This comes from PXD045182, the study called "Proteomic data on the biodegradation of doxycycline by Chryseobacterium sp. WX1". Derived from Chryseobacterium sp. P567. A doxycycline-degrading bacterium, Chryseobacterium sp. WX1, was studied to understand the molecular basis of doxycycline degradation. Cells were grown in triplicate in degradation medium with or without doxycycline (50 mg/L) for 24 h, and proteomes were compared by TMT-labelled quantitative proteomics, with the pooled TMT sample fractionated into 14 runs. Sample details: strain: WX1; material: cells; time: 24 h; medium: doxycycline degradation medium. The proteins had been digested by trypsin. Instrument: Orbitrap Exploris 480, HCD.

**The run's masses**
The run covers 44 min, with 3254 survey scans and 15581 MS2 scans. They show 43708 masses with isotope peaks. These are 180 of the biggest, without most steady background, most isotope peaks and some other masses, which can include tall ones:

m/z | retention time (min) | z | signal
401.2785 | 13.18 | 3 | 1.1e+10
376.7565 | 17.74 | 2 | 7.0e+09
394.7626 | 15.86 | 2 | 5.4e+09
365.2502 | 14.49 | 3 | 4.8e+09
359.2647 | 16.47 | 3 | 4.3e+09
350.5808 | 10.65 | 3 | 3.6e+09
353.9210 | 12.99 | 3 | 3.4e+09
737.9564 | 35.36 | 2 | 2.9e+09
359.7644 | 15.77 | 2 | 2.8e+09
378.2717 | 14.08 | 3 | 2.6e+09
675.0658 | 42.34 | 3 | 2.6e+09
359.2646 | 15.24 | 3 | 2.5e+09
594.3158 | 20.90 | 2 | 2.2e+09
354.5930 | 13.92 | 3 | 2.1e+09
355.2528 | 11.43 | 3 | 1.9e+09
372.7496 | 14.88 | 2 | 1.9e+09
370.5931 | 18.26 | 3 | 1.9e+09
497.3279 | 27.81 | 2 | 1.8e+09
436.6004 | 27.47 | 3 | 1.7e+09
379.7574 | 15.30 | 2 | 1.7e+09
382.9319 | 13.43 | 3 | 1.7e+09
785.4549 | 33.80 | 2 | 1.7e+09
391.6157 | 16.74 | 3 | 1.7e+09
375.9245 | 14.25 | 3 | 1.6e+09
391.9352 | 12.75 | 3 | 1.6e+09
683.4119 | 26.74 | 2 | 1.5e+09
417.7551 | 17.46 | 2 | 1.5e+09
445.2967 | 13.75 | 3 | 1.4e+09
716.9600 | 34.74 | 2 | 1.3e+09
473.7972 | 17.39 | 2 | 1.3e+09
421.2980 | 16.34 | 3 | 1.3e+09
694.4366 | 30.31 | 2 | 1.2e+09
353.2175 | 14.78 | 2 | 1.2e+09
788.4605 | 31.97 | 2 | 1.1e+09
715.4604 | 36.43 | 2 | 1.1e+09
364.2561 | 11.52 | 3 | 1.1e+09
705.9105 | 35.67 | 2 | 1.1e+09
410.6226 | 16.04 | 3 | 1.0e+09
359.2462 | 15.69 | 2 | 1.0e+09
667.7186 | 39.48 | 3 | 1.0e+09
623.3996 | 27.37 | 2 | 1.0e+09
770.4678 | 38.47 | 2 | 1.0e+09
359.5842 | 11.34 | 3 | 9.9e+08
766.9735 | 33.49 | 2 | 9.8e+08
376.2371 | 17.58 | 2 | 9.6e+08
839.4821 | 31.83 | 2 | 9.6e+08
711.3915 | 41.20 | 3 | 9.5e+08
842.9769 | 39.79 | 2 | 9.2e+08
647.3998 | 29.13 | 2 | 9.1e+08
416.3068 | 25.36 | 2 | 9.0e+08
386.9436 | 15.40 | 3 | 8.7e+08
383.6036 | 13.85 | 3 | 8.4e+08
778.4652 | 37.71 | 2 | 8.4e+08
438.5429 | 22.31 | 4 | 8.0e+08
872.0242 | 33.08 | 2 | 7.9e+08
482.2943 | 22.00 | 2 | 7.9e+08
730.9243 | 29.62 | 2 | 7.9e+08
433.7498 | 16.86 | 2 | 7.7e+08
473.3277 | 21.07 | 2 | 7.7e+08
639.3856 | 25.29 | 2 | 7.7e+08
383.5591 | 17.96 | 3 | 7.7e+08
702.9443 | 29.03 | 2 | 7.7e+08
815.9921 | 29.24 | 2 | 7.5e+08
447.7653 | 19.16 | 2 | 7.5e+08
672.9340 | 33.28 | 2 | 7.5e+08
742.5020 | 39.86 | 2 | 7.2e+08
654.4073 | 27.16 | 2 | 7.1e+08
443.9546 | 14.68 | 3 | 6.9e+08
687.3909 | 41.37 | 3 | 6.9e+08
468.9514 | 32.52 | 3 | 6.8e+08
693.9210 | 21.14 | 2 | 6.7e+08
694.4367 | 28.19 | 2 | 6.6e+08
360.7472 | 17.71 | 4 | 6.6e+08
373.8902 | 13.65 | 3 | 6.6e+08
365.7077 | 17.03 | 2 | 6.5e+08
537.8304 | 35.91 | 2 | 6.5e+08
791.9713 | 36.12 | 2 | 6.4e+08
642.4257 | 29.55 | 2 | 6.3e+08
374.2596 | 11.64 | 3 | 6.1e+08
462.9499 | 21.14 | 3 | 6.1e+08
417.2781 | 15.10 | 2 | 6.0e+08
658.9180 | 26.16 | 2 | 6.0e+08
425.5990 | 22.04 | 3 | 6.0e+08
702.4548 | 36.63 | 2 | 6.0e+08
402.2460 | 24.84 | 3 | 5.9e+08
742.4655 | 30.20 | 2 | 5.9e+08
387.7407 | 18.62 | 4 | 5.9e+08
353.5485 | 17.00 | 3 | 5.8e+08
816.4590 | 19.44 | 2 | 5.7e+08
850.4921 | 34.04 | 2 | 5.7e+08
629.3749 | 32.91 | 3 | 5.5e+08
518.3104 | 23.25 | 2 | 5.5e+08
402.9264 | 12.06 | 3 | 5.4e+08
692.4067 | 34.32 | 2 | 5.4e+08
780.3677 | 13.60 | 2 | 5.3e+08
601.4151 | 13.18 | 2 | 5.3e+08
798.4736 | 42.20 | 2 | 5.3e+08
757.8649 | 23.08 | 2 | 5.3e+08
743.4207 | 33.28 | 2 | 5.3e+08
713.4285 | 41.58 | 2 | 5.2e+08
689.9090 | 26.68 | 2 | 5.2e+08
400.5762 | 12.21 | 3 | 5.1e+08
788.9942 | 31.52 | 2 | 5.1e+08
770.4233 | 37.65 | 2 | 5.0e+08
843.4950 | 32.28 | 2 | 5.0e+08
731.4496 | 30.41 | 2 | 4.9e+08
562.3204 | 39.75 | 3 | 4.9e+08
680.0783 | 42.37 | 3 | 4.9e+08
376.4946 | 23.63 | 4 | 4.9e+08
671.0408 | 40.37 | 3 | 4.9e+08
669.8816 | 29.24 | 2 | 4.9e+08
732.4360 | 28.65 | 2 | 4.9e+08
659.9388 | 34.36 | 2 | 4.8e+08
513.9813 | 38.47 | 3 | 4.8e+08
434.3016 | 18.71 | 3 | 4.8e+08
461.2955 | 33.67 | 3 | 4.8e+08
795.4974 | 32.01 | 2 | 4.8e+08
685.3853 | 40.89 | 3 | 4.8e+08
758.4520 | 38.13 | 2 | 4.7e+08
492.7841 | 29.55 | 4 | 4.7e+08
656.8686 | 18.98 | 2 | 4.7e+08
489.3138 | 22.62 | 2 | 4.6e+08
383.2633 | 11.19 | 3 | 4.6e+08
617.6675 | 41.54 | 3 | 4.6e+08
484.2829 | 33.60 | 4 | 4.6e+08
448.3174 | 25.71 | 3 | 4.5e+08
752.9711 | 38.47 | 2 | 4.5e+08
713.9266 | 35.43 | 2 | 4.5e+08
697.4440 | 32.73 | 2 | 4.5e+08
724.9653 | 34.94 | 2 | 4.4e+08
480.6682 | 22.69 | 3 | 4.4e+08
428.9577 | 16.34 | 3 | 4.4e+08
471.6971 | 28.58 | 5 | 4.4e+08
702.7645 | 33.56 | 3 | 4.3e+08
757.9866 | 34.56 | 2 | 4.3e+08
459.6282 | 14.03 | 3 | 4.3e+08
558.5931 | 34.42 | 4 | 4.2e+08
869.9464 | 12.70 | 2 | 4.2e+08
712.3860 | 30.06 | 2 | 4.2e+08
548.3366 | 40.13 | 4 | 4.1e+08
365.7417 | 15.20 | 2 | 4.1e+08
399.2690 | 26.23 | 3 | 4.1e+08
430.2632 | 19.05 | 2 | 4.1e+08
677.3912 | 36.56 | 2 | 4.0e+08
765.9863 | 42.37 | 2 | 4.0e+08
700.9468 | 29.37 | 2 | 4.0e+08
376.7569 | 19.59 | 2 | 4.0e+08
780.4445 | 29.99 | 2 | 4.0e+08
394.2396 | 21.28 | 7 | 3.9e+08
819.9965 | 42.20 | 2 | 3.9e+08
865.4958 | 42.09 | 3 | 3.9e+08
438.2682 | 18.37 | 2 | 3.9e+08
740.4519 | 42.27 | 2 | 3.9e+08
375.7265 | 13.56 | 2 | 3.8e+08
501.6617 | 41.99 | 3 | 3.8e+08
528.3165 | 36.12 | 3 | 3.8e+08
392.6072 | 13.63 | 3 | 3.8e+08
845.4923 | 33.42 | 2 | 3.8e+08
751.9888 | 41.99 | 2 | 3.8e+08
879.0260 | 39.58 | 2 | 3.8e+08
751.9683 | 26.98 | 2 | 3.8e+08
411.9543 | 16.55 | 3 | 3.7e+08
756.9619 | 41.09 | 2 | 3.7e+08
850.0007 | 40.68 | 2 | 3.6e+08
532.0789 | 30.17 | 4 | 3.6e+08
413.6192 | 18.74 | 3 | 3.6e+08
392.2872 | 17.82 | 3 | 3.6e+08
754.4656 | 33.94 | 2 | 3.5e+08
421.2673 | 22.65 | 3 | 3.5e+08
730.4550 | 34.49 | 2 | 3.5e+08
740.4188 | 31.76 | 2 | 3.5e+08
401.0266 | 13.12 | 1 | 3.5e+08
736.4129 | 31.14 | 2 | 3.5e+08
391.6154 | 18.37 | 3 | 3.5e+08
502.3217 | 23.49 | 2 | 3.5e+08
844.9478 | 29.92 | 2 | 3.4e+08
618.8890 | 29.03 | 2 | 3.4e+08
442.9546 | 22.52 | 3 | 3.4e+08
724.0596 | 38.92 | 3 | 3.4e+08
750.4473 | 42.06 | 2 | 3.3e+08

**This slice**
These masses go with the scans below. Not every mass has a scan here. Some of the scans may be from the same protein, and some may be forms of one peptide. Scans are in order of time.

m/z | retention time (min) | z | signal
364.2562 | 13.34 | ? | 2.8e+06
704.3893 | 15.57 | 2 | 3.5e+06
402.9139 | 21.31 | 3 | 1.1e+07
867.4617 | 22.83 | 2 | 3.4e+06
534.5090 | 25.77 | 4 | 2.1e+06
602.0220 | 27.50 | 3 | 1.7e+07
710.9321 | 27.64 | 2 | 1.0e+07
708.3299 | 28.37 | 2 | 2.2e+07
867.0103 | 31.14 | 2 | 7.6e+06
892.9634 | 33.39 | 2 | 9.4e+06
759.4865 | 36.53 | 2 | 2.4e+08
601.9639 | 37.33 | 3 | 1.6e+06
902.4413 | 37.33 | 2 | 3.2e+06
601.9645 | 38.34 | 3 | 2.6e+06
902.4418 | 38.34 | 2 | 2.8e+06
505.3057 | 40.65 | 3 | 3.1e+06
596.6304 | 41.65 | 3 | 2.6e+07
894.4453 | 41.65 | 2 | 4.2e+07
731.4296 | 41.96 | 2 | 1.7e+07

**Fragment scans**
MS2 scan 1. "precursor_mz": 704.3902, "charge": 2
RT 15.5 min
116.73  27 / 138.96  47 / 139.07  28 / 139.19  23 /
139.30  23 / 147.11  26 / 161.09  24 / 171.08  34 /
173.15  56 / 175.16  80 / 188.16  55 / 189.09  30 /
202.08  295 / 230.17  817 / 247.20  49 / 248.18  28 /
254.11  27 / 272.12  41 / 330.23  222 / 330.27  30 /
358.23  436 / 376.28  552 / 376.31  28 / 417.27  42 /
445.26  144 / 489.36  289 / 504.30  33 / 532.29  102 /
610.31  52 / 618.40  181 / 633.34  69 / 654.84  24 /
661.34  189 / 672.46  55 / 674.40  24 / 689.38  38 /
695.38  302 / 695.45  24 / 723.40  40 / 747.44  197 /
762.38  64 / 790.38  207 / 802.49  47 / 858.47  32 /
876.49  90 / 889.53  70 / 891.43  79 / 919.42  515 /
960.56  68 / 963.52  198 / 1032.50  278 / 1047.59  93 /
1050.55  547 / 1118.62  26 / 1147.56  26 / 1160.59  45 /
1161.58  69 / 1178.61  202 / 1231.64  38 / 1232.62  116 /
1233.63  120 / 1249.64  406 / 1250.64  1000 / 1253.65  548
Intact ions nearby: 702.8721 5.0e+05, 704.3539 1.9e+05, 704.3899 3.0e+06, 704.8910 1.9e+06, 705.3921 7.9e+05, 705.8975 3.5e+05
Annotation:
* 230.17 = intact tag
* 330.23 = a1
* 358.23 = b1
* 376.28 = y1
* 417.27 = a2
* 445.26 = b2
* 489.36 = y2
* 504.30 = a3
* 532.29 = b3
* 618.40 = y3
* 633.34 = a4
* 661.34 = b4
* 695.38 = p-H2O 2+
* 747.44 = y4
* 762.38 = a5
* 790.38 = b5
* 858.47 = y5-H2O
* 876.49 = y5
* 891.43 = a6
* 919.42 = b6
* 963.52 = y6
* 1032.50 = b7
* 1050.55 = y7
Peptide: [+229.1629]-QSSEEEIK[+229.1629] (prob. 0.99)
Protein: Response regulator transcription factor (EU348_21110, A0A411DT43, Chryseobacterium indologenes)

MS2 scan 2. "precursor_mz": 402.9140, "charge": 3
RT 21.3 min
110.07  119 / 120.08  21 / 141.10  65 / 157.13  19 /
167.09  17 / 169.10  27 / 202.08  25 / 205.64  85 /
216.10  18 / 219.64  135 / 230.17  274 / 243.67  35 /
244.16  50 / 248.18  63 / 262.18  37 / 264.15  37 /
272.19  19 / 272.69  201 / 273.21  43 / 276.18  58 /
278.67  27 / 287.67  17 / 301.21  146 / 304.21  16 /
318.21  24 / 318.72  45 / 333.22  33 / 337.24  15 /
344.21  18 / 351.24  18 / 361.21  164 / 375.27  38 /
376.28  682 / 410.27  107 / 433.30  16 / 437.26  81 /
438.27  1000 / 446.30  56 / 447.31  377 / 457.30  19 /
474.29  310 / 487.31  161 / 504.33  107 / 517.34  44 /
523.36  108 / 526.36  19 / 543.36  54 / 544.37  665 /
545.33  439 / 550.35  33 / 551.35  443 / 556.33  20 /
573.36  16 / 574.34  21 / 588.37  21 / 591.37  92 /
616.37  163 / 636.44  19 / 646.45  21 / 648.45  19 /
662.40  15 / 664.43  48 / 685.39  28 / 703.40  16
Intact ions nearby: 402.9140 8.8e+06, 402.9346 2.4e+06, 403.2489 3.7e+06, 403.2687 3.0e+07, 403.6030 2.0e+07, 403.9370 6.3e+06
Annotation:
* 230.17 = intact tag
* 244.16 = y2-NH3 2+
* 287.67 = y3-NH3 2+
* 333.22 = a1
* 361.21 = b1
* 376.28 = y1
* 446.30 = a2
* 474.29 = b2
* 487.31 = y2-NH3
* 504.33 = y2
* 517.34 = a3
* 545.33 = b3
* 573.36 = y3-H2O
* 574.34 = y3-NH3
* 588.37 = a4
* 591.37 = y3
* 616.37 = b4
* 662.40 = y4
* 685.39 = b5-H2O
* 703.40 = b5
Peptide: [+229.1629]-MLAASQK[+229.1629] (prob. 0.99)
Protein: Gfo/Idh/MocA family oxidoreductase (EU348_10150, A0A411DME3, Chryseobacterium indologenes)

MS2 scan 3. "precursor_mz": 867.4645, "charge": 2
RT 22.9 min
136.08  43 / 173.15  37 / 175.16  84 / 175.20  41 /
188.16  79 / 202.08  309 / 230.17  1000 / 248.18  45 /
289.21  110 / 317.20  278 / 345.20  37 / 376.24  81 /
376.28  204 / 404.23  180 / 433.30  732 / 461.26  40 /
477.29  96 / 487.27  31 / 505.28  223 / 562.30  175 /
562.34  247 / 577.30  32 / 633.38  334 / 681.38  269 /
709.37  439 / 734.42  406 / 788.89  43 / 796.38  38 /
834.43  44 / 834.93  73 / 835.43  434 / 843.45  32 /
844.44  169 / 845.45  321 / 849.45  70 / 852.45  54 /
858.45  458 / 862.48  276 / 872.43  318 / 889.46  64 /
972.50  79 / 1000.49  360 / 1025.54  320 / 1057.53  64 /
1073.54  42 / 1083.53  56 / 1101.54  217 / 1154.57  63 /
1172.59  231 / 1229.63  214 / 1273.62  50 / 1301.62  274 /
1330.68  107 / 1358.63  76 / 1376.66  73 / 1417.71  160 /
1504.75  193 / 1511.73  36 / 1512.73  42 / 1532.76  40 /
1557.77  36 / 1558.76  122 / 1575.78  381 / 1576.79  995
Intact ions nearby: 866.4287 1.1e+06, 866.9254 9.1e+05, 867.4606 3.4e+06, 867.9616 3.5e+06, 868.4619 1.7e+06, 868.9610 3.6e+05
Annotation:
* 136.08 = immonium Y
* 230.17 = intact tag
* 289.21 = a1
* 317.20 = b1
* 376.24 = a2
* 376.28 = y1
* 404.23 = b2
* 433.30 = y2
* 477.29 = a3
* 487.27 = b3-H2O
* 505.28 = b3
* 562.30 = b4
* 562.34 = y3
* 633.38 = y4
* 681.38 = a5
* 709.37 = b5
* 734.42 = y5
* 844.44 = a6
* 858.45 = p-H2O 2+
* 862.48 = y6
* 872.43 = b6
* 972.50 = a7
* 1000.49 = b7
* 1025.54 = y7
* 1083.53 = b8-H2O
* 1101.54 = b8
* 1154.57 = b9-H2O
* 1229.63 = y9
* 1273.62 = a10
* 1301.62 = b10
* 1330.68 = y10
* 1358.63 = b11
* 1417.71 = y11
Peptide: [+229.1629]-SSTGFYQTAEGK[+229.1629] (prob. 0.90)
Protein: Deoxyribose-phosphate aldolase (deoC, A0A411DKG5, Chryseobacterium indologenes)

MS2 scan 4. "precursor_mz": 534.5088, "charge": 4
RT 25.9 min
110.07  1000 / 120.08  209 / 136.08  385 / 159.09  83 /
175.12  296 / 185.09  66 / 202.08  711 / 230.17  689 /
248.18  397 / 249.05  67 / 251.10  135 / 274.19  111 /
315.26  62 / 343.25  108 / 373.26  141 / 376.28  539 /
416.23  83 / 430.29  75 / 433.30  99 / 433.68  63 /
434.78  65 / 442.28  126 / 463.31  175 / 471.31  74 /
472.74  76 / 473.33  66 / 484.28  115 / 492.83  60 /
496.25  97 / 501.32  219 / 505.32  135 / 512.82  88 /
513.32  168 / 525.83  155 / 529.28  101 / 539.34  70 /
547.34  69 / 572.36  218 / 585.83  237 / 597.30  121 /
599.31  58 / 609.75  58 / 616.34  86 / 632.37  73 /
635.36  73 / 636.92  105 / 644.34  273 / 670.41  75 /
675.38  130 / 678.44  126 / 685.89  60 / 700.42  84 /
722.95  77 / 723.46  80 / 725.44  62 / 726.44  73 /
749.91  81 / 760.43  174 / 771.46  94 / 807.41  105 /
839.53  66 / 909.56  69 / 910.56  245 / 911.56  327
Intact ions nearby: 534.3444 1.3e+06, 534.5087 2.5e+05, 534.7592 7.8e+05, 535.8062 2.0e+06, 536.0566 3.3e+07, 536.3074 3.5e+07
Annotation:
* 110.07 = immonium H
* 136.08 = immonium Y
* 159.09 = immonium W
* 175.12 = y1
* 230.17 = intact tag
* 416.23 = b2
* 472.74 = b6 2+
* 496.25 = y4
* 501.32 = a3
* 597.30 = y5
* 644.34 = b4
* 807.41 = b5
Peptide: [+229.1629]-ADIDYHWAEAHTTYGR (prob. 0.75)
Protein: Small ribosomal subunit protein uS3 (rpsC, A0A1Z3W7F5, Chryseobacterium indologenes), if the peptide is right

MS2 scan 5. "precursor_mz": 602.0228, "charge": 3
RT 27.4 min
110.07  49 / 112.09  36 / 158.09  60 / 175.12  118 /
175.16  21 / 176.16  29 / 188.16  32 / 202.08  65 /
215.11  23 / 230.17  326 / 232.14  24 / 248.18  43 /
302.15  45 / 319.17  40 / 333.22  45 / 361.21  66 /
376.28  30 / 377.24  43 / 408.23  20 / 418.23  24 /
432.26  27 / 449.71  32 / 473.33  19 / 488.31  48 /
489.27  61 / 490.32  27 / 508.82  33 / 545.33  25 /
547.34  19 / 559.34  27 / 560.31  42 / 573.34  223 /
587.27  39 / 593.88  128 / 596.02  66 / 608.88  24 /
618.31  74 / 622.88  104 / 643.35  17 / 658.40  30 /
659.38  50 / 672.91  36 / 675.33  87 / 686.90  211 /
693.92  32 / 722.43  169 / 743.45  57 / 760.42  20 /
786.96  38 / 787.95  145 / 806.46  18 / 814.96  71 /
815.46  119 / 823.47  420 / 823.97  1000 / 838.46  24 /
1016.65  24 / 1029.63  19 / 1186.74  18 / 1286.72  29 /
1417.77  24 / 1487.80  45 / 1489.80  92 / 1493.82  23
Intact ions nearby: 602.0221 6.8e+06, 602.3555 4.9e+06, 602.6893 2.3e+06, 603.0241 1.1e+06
Annotation:
* 112.09 = immonium R-NH3
* 158.09 = y1-NH3
* 175.12 = y1
* 215.11 = y2-NH3
* 230.17 = intact tag
* 232.14 = y2
* 302.15 = y3-NH3
* 319.17 = y3
* 333.22 = a1
* 361.21 = b1
* 418.23 = b2
* 432.26 = y4
* 489.27 = b3
* 508.82 = y7 2+
* 560.31 = y5
* 573.34 = b7 2+
* 593.88 = y9 2+
* 596.02 = p-H2O 3+
* 618.31 = b4
* 622.88 = b8 2+
* 658.40 = y10 2+
* 659.38 = y6
* 675.33 = b5
* 686.90 = b9 2+
* 693.92 = y11 2+
* 722.43 = y12 2+
* 743.45 = b10 2+
* 786.96 = b11 2+
* 1016.65 = y7
* 1186.74 = y9
Peptide: [+229.1629]-MGAEGIK[+229.1629]VQISGR (prob. 0.99)
Protein: Small ribosomal subunit protein uS3 (rpsC, A0A1Z3W7F5, Chryseobacterium indologenes)

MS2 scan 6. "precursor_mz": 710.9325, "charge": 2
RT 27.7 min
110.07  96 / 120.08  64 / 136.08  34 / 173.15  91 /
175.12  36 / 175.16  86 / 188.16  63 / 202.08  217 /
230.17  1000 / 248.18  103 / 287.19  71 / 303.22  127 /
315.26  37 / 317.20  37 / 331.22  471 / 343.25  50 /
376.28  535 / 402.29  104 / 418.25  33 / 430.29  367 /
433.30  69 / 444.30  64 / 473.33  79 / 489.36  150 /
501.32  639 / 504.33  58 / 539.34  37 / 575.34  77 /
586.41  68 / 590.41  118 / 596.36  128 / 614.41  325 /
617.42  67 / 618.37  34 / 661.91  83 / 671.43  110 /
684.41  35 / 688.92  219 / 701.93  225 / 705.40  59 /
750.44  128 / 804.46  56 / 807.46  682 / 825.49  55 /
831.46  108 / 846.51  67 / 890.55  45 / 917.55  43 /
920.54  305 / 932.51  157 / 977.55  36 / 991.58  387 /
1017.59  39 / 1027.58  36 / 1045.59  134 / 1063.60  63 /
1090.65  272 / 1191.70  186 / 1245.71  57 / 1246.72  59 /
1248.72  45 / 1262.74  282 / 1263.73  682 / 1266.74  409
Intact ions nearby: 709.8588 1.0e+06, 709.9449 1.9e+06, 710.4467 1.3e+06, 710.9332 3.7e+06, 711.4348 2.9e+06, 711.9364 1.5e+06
Annotation:
* 230.17 = intact tag
* 303.22 = a1
* 331.22 = b1
* 376.28 = y1
* 402.29 = a2
* 430.29 = b2
* 473.33 = a3
* 489.36 = y2
* 501.32 = b3
* 586.41 = a4
* 590.41 = y3
* 614.41 = b4
* 671.43 = b5
* 701.93 = p-H2O 2+
* 750.44 = y4
* 807.46 = y5
* 831.46 = b6
* 920.54 = y6
* 932.51 = b7
* 991.58 = y7
* 1027.58 = b8-H2O
* 1045.59 = b8
* 1090.65 = y8
Peptide: [+229.1629]-TVAIGC[+57.0215]TIK[+229.1629] (prob. 0.99)
Protein: Redoxin (AOB46_14665, A0A0N0IVK5, Chryseobacterium indologenes)

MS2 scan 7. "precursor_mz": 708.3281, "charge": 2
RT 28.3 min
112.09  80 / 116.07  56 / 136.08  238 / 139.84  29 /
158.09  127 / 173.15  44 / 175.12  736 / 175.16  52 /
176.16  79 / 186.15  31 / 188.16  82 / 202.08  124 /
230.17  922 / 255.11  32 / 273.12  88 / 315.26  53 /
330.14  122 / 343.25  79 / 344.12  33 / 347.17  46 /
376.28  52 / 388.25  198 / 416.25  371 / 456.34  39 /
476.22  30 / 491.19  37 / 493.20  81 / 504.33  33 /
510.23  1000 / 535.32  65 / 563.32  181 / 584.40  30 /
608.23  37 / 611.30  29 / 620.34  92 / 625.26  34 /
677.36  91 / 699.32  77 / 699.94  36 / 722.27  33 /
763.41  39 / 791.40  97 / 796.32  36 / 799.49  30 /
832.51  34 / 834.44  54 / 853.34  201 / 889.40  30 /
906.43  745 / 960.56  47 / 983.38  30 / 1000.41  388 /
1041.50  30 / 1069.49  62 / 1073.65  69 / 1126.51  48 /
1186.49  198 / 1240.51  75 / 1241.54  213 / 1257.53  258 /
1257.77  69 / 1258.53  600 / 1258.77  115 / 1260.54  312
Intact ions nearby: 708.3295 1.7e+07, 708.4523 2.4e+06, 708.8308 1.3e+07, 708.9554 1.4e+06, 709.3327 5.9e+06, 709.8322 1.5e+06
Annotation:
* 112.09 = immonium R-NH3
* 136.08 = immonium Y
* 158.09 = y1-NH3
* 175.12 = y1
* 230.17 = intact tag
* 273.12 = y2-NH3
* 330.14 = y3-NH3
* 344.12 = internal-GGND
* 347.17 = y3
* 388.25 = a1
* 416.25 = b1
* 493.20 = y4-NH3
* 510.23 = y4
* 535.32 = a2
* 563.32 = b2
* 608.23 = y5-NH3
* 620.34 = b3
* 625.26 = y5
* 677.36 = b4
* 699.32 = p-H2O 2+
* 722.27 = y6-NH3
* 763.41 = a5
* 791.40 = b5
* 796.32 = y7
* 853.34 = y8
* 889.40 = b6-NH3
* 906.43 = b6
* 983.38 = y9-NH3
* 1000.41 = y9
* 1041.50 = a7
* 1069.49 = b7
* 1126.51 = b8
* 1241.54 = b9
Peptide: [+229.1629]-WFGGNDYGDR (prob. 0.99)
Protein: Small ribosomal subunit protein uS3 (rpsC, A0A1Z3W7F5, Chryseobacterium indologenes)

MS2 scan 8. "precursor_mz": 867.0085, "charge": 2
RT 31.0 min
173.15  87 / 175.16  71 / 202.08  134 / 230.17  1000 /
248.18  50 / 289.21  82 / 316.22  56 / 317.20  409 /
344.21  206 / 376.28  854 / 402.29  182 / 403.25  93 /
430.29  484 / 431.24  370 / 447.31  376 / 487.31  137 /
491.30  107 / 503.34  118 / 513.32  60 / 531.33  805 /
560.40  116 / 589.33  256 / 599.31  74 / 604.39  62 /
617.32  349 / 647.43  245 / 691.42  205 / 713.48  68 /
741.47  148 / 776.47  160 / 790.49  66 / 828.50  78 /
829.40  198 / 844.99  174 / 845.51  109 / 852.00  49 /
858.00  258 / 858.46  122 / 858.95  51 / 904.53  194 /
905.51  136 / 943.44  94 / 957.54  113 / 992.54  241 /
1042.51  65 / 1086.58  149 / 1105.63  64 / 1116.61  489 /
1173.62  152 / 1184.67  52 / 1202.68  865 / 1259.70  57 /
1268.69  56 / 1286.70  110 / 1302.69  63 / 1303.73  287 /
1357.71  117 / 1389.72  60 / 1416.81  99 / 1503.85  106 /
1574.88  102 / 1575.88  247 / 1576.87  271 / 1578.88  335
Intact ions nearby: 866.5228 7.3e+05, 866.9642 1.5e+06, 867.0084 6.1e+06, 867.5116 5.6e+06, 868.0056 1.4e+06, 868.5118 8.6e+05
Annotation:
* 230.17 = intact tag
* 289.21 = a1
* 317.20 = b1
* 376.28 = y1
* 402.29 = a2
* 430.29 = b2
* 447.31 = y2
* 503.34 = a3
* 513.32 = b3-H2O
* 531.33 = b3
* 560.40 = y3
* 647.43 = y4
* 713.48 = a5
* 741.47 = b5
* 776.47 = y5
* 828.50 = b6
* 858.00 = p-H2O 2+
* 905.51 = y6
* 957.54 = b7
* 992.54 = y7
* 1086.58 = b8
* 1105.63 = y8
* 1173.62 = b9
* 1184.67 = y9-H2O
* 1202.68 = y9
* 1268.69 = b10-H2O
* 1286.70 = b10
* 1303.73 = y10
* 1416.81 = y11
Peptide: [+229.1629]-SITPLSEESIAK[+229.1629] (prob. 0.99)
Protein: Gfo/Idh/MocA family oxidoreductase (EU348_10150, A0A411DME3, Chryseobacterium indologenes)

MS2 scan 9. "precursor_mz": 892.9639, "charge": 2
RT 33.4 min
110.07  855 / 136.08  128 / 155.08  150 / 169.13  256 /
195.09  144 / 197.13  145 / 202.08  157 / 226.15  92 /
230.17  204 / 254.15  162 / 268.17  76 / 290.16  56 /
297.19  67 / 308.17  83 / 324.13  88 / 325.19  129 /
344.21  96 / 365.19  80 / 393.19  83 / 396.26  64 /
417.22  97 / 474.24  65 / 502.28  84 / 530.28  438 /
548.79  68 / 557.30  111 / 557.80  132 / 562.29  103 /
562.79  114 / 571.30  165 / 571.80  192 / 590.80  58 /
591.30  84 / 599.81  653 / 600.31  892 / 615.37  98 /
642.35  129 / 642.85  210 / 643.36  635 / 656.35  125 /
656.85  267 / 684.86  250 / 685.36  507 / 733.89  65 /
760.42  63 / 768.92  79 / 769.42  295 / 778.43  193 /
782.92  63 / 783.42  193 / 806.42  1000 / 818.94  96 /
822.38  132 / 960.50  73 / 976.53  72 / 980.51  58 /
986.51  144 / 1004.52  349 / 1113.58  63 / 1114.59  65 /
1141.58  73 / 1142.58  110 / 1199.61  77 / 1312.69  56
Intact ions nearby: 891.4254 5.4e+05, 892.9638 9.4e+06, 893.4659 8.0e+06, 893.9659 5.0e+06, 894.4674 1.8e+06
Annotation:
* 110.07 = immonium H
* 136.08 = immonium Y
* 155.08 = internal-GP
* 169.13 = internal-PV-CO
* 195.09 = internal-HG
* 197.13 = internal-PV
* 230.17 = intact tag
* 254.15 = internal-GPV
* 268.17 = internal-LGP
* 308.17 = internal-HGL
* 325.19 = internal-GLGP
* 344.21 = b1
* 365.19 = internal-HGLG
* 393.19 = internal-PTHG
* 417.22 = y4
* 474.24 = y5
* 502.28 = a3
* 530.28 = b3
* 562.29 = b8-H2O 2+
* 562.79 = b8-H2O 2+ iso1
* 571.30 = b8 2+
* 571.80 = b8 2+ iso1
* 590.80 = b9-H2O 2+
* 591.30 = b9-H2O 2+ iso1
* 599.81 = b9 2+
* 600.31 = b9 2+ iso1
* 615.37 = a4
* 643.36 = b4
* 656.35 = b10 2+
* 684.86 = b11 2+
* 778.43 = a5
* 782.92 = b13 2+
* 806.42 = b5
* 976.53 = a7
* 986.51 = b7-H2O
* 1004.52 = b7
* 1113.58 = a8
* 1114.59 = a8 iso1
* 1141.58 = b8
Peptide: [+229.1629]-NGELYPTHGLGPVAM (prob. 0.99)
Protein: Gfo/Idh/MocA family oxidoreductase (EU348_10150, A0A411DME3, Chryseobacterium indologenes)

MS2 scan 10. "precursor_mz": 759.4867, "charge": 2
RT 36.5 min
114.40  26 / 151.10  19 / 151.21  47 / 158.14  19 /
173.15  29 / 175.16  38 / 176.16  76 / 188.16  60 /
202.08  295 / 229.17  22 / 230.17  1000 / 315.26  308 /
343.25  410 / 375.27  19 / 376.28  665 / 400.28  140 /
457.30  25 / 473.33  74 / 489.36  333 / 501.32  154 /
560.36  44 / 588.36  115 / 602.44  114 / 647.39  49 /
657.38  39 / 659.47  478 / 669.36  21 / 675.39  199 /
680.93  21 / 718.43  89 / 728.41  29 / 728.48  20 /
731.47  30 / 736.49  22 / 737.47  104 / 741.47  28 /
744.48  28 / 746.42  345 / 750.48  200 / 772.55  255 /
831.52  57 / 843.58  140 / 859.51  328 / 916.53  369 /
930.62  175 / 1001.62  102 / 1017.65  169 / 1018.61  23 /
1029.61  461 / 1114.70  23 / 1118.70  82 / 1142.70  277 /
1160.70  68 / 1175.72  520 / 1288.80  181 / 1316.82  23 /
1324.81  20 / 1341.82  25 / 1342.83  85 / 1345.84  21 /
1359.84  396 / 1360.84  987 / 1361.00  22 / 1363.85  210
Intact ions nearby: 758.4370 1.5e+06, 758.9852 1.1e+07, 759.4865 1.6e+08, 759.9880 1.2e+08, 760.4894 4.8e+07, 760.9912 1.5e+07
Annotation:
* 230.17 = intact tag
* 315.26 = a1
* 343.25 = b1
* 376.28 = y1
* 400.28 = b2
* 457.30 = y7-NH3 2+
* 473.33 = a3
* 489.36 = y2
* 501.32 = b3
* 560.36 = a4
* 588.36 = b4
* 602.44 = y3
* 647.39 = a5
* 657.38 = b5-H2O
* 659.47 = y4
* 675.39 = b5
* 718.43 = a6
* 728.41 = b6-H2O
* 746.42 = b6
* 750.48 = p-H2O 2+
* 772.55 = y5
* 831.52 = a7
* 843.58 = y6
* 859.51 = b7
* 916.53 = b8
* 930.62 = y7
* 1001.62 = a9
* 1017.65 = y8
* 1029.61 = b9
* 1114.70 = a10
* 1118.70 = y9
* 1142.70 = b10
* 1175.72 = y10
Peptide: [+229.1629]-IGTSSALGLIK[+229.1629] (prob. 0.99)
Protein: Deoxyribose-phosphate aldolase (deoC, A0A411DKG5, Chryseobacterium indologenes)

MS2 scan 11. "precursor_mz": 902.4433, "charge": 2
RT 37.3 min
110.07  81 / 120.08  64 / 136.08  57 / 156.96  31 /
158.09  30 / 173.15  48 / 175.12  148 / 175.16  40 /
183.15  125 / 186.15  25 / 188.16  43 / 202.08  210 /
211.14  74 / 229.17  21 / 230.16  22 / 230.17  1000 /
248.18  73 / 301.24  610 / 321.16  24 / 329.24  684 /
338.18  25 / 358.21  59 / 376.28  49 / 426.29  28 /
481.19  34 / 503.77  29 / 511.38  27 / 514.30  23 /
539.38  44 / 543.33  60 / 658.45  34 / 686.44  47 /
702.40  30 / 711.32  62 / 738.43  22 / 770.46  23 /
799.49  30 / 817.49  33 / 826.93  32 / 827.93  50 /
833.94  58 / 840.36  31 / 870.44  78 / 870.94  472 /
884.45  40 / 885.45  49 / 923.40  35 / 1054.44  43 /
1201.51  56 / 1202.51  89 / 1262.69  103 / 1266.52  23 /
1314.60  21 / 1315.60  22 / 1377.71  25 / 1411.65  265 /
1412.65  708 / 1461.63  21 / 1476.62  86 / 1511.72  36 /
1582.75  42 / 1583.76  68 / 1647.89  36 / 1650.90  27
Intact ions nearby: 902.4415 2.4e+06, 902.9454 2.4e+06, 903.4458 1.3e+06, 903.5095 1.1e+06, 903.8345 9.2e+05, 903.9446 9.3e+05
Annotation:
* 120.08 = immonium F
* 136.08 = immonium Y
* 158.09 = y1-NH3
* 175.12 = y1
* 230.17 = intact tag
* 301.24 = a1
* 321.16 = y2-NH3
* 329.24 = b1
* 338.18 = y2
* 358.21 = internal-PIF
* 426.29 = b2
* 481.19 = y3-NH3
* 511.38 = a3
* 539.38 = b3
* 658.45 = a4
* 686.44 = b4
* 711.32 = y5
* 817.49 = b5
* 840.36 = y6
* 870.44 = p-CH4SO 2+
* 923.40 = y7-CH4SO
* 1054.44 = y8-CH4SO
* 1201.51 = y9-CH4SO
* 1314.60 = y10-CH4SO
* 1315.60 = y10-CH4SO iso1
* 1411.65 = y11-CH4SO
Peptide: [+229.1629]-VPIFMM[+15.9949]ENVC[+57.0215]YR (prob. 0.90); alternatively [+229.1629]-VPIFM[+15.9949]MENVC[+57.0215]YR (prob. 0.10)
Protein: Gfo/Idh/MocA family oxidoreductase (EU348_10150, A0A411DME3, Chryseobacterium indologenes)

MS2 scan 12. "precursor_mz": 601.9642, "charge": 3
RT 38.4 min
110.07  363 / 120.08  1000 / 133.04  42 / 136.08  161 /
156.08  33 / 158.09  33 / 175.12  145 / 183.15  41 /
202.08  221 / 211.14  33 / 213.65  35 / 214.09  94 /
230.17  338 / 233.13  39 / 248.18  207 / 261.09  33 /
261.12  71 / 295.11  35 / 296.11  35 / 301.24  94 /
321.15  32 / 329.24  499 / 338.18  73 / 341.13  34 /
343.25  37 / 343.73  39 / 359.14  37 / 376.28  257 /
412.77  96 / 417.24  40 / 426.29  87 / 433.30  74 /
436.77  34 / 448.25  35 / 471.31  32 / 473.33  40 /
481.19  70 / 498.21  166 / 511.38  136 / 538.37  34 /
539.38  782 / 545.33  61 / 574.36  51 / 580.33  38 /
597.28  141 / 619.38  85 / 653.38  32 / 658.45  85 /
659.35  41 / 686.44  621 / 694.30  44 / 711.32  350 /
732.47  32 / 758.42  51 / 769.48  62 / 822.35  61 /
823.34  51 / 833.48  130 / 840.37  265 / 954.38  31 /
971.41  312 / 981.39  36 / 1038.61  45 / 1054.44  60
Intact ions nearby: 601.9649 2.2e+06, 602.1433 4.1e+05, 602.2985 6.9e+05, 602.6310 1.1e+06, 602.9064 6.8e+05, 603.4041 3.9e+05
The same neutral mass as scan 11, in a different charge state. A modification may sit on another residue here, which would move the fragments between the two sites. Recurring here: that scan's b1, b2, b3, b4, y1, y2, y5 and y6.
Annotation:
* 120.08 = immonium F
* 133.04 = immonium C(cam)
* 136.08 = immonium Y
* 158.09 = y1-NH3
* 175.12 = y1
* 183.15 = internal-PI-CO
* 211.14 = internal-PI
* 230.17 = intact tag
* 261.09 = internal-ME
* 295.11 = internal-FM[+15.9949]
* 301.24 = a1
* 321.15 = y2-NH3
* 329.24 = b1
* 338.18 = y2
* 426.29 = b2
* 481.19 = y3-NH3
* 498.21 = y3
* 511.38 = a3
* 539.38 = b3
* 597.28 = y4
* 658.45 = a4
* 686.44 = b4
* 694.30 = y5-NH3
* 711.32 = y5
* 769.48 = b5-CH4SO
* 822.35 = y6-H2O
* 823.34 = y6-NH3
* 833.48 = b5
* 840.37 = y6
* 954.38 = y7-NH3
* 971.41 = y7
* 1054.44 = y8-CH4SO
Peptide: [+229.1629]-VPIFM[+15.9949]MENVC[+57.0215]YR (prob. 0.99)
Protein: Gfo/Idh/MocA family oxidoreductase (EU348_10150, A0A411DME3, Chryseobacterium indologenes)

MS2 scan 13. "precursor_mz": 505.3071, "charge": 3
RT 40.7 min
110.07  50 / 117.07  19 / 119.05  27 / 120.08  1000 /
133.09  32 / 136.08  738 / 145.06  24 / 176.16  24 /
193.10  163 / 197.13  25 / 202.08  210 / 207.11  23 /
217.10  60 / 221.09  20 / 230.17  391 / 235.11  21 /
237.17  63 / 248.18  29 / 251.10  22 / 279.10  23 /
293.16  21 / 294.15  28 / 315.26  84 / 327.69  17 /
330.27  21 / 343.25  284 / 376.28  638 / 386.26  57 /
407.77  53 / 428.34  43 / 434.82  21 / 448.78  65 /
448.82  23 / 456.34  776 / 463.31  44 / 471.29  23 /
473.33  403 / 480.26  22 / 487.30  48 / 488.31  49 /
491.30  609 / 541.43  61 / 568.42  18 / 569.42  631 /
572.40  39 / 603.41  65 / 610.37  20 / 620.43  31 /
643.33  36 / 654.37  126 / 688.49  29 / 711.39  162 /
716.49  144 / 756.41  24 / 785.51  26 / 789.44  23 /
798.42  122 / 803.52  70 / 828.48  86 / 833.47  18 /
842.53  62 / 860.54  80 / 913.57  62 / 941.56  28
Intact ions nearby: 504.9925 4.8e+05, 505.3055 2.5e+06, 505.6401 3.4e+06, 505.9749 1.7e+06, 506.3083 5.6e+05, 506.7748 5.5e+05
Annotation:
* 117.07 = internal-SG-CO
* 120.08 = immonium F
* 136.08 = immonium Y
* 145.06 = internal-SG
* 193.10 = internal-GY-CO
* 207.11 = internal-FS-CO
* 217.10 = internal-FS-H2O
* 221.09 = internal-GY
* 230.17 = intact tag
* 235.11 = internal-FS
* 251.10 = internal-YD-CO
* 279.10 = internal-YD
* 315.26 = a1
* 327.69 = y3 2+
* 343.25 = b1
* 376.28 = y1
* 428.34 = a2
* 456.34 = b2
* 491.30 = y2
* 541.43 = a3
* 569.42 = b3
* 654.37 = y3
* 688.49 = a4
* 711.39 = y4
* 716.49 = b4
* 785.51 = b5-H2O
* 798.42 = y5
* 803.52 = b5
* 842.53 = b6-H2O
* 860.54 = b6
Peptide: [+229.1629]-ILIFSGYDK[+229.1629] (prob. 0.98)
Protein: Response regulator transcription factor (EU348_21110, A0A411DT43, Chryseobacterium indologenes)

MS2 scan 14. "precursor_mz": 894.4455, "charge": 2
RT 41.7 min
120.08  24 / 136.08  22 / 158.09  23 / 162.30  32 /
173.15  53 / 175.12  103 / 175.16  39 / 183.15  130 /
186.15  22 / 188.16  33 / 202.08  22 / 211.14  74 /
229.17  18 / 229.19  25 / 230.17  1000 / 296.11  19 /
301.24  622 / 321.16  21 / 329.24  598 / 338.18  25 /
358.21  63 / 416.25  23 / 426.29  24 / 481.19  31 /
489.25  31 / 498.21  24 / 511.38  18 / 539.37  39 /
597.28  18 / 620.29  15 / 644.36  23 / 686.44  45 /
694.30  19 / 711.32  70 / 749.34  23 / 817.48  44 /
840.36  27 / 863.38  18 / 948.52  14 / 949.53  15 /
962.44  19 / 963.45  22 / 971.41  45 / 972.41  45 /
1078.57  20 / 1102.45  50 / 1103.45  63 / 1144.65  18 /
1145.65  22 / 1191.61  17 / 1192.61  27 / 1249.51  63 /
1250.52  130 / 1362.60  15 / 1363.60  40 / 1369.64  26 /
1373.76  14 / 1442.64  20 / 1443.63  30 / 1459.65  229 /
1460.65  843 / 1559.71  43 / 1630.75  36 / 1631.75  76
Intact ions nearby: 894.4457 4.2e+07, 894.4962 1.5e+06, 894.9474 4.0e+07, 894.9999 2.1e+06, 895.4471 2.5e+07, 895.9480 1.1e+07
Relative to scan 12, the neutral mass is about 15.99 Da lighter. The peaks in common include that scan's b4, y1, y2, y3, y4, y5, y6 and y7. Moved by the same mass: scan 12's b5 to 817.48.
Annotation:
* 120.08 = immonium F
* 136.08 = immonium Y
* 158.09 = y1-NH3
* 175.12 = y1
* 183.15 = internal-PI-CO
* 211.14 = internal-PI
* 230.17 = intact tag
* 301.24 = a1
* 321.16 = y2-NH3
* 329.24 = b1
* 338.18 = y2
* 358.21 = internal-PIF
* 426.29 = b2
* 481.19 = y3-NH3
* 489.25 = internal-PIFM
* 498.21 = y3
* 511.38 = a3
* 539.37 = b3
* 597.28 = y4
* 620.29 = internal-PIFMM
* 686.44 = b4
* 694.30 = y5-NH3
* 711.32 = y5
* 749.34 = internal-PIFMME
* 817.48 = b5
* 840.36 = y6
* 948.52 = b6
* 949.53 = b6 iso1
* 971.41 = y7
* 972.41 = y7 iso1
* 1102.45 = y8
* 1103.45 = y8 iso1
* 1191.61 = b8
* 1249.51 = y9
* 1362.60 = y10
* 1442.64 = y11-NH3
* 1443.63 = y11-NH3 iso1
* 1459.65 = y11
Peptide: [+229.1629]-VPIFMMENVC[+57.0215]YR (prob. 0.99)
Protein: Gfo/Idh/MocA family oxidoreductase (EU348_10150, A0A411DME3, Chryseobacterium indologenes)

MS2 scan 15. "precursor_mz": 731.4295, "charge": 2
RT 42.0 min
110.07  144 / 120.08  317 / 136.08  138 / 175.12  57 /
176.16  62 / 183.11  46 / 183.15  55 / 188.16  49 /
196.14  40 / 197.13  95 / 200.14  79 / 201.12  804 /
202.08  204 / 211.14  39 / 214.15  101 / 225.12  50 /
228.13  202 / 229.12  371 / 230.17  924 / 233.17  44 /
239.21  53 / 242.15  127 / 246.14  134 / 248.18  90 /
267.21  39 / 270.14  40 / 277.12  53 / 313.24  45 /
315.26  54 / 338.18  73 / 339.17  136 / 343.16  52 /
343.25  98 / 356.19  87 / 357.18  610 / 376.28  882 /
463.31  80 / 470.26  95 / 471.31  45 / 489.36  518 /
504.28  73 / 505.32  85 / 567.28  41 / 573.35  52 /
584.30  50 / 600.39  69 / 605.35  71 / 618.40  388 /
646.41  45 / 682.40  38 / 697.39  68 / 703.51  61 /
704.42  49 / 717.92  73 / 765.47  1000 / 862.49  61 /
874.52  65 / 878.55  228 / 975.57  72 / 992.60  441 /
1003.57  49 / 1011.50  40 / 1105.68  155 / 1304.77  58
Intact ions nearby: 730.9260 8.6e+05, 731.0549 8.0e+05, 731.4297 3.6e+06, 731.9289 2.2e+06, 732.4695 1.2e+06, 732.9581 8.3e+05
Annotation:
* 120.08 = immonium F
* 200.14 = internal-IN-CO
* 201.12 = a2
* 214.15 = internal-IQ-CO
* 228.13 = internal-IN
* 229.12 = b2
* 230.17 = intact tag
* 242.15 = internal-IQ
* 277.12 = internal-FE
* 339.17 = b3-H2O
* 356.19 = internal-QIN
* 357.18 = b3
* 376.28 = y1
* 470.26 = b4
* 489.36 = y2
* 567.28 = b5-NH3
* 584.30 = b5
* 600.39 = y3-H2O
* 618.40 = y3
* 697.39 = b6
* 765.47 = y4
* 878.55 = y5
* 975.57 = y6-NH3
* 992.60 = y6
* 1105.68 = y7
Peptide: DIQINIFEIK[+229.1629] (prob. 0.99)
Protein: Small ribosomal subunit protein uS3 (rpsC, A0A1Z3W7F5, Chryseobacterium indologenes)

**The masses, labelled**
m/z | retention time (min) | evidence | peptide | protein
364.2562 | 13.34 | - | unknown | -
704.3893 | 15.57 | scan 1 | [+229.1629]-QSSEEEIK[+229.1629] | Response regulator transcription factor (A0A411DT43)
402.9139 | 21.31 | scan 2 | [+229.1629]-MLAASQK[+229.1629] | Gfo/Idh/MocA family oxidoreductase (A0A411DME3)
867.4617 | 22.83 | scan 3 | [+229.1629]-SSTGFYQTAEGK[+229.1629] | deoC
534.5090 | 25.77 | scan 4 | [+229.1629]-ADIDYHWAEAHTTYGR (uncertain) | rpsC, if the peptide is right
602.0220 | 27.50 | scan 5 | [+229.1629]-MGAEGIK[+229.1629]VQISGR | rpsC
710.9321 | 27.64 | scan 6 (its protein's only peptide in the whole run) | [+229.1629]-TVAIGC[+57.0215]TIK[+229.1629] | Redoxin (A0A0N0IVK5) (rests on one peptide)
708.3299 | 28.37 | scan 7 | [+229.1629]-WFGGNDYGDR | rpsC
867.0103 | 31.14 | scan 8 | [+229.1629]-SITPLSEESIAK[+229.1629] | Gfo/Idh/MocA family oxidoreductase (A0A411DME3)
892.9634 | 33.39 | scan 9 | [+229.1629]-NGELYPTHGLGPVAM | Gfo/Idh/MocA family oxidoreductase (A0A411DME3)
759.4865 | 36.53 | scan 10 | [+229.1629]-IGTSSALGLIK[+229.1629] | deoC
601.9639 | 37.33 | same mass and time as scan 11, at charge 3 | [+229.1629]-VPIFMM[+15.9949]ENVC[+57.0215]YR (site uncertain) | Gfo/Idh/MocA family oxidoreductase (A0A411DME3)
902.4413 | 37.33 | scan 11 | [+229.1629]-VPIFMM[+15.9949]ENVC[+57.0215]YR (site uncertain) | Gfo/Idh/MocA family oxidoreductase (A0A411DME3)
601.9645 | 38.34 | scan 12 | [+229.1629]-VPIFM[+15.9949]MENVC[+57.0215]YR | Gfo/Idh/MocA family oxidoreductase (A0A411DME3)
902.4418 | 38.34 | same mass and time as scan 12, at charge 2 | [+229.1629]-VPIFM[+15.9949]MENVC[+57.0215]YR | Gfo/Idh/MocA family oxidoreductase (A0A411DME3)
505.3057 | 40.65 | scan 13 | [+229.1629]-ILIFSGYDK[+229.1629] | Response regulator transcription factor (A0A411DT43)
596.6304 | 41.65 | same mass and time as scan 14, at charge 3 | [+229.1629]-VPIFMMENVC[+57.0215]YR | Gfo/Idh/MocA family oxidoreductase (A0A411DME3)
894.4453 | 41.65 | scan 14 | [+229.1629]-VPIFMMENVC[+57.0215]YR | Gfo/Idh/MocA family oxidoreductase (A0A411DME3)
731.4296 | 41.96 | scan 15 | DIQINIFEIK[+229.1629] | rpsC

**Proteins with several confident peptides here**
- Scans 1 and 13: 2 peptides of Response regulator transcription factor (EU348_21110, A0A411DT43, Chryseobacterium indologenes). These scans cover residues 79-87 and 105-112 of its 203 residues.
- Scans 2, 8, 9, 11, 12 and 14: 4 peptides of Gfo/Idh/MocA family oxidoreductase (EU348_10150, A0A411DME3, Chryseobacterium indologenes). These scans cover residues 77-83, 163-174, 240-254 and 426-437 of its 465 residues.
- Scans 3 and 10: 2 peptides of Deoxyribose-phosphate aldolase (deoC, A0A411DKG5, Chryseobacterium indologenes). These scans cover residues 174-185 and 229-239 of its 247 residues.
- Scans 5, 7 and 15: 3 peptides of Small ribosomal subunit protein uS3 (rpsC, A0A1Z3W7F5, Chryseobacterium indologenes). These scans cover residues 22-31, 97-106 and 143-155 of its 249 residues. Scan 4 may belong here too.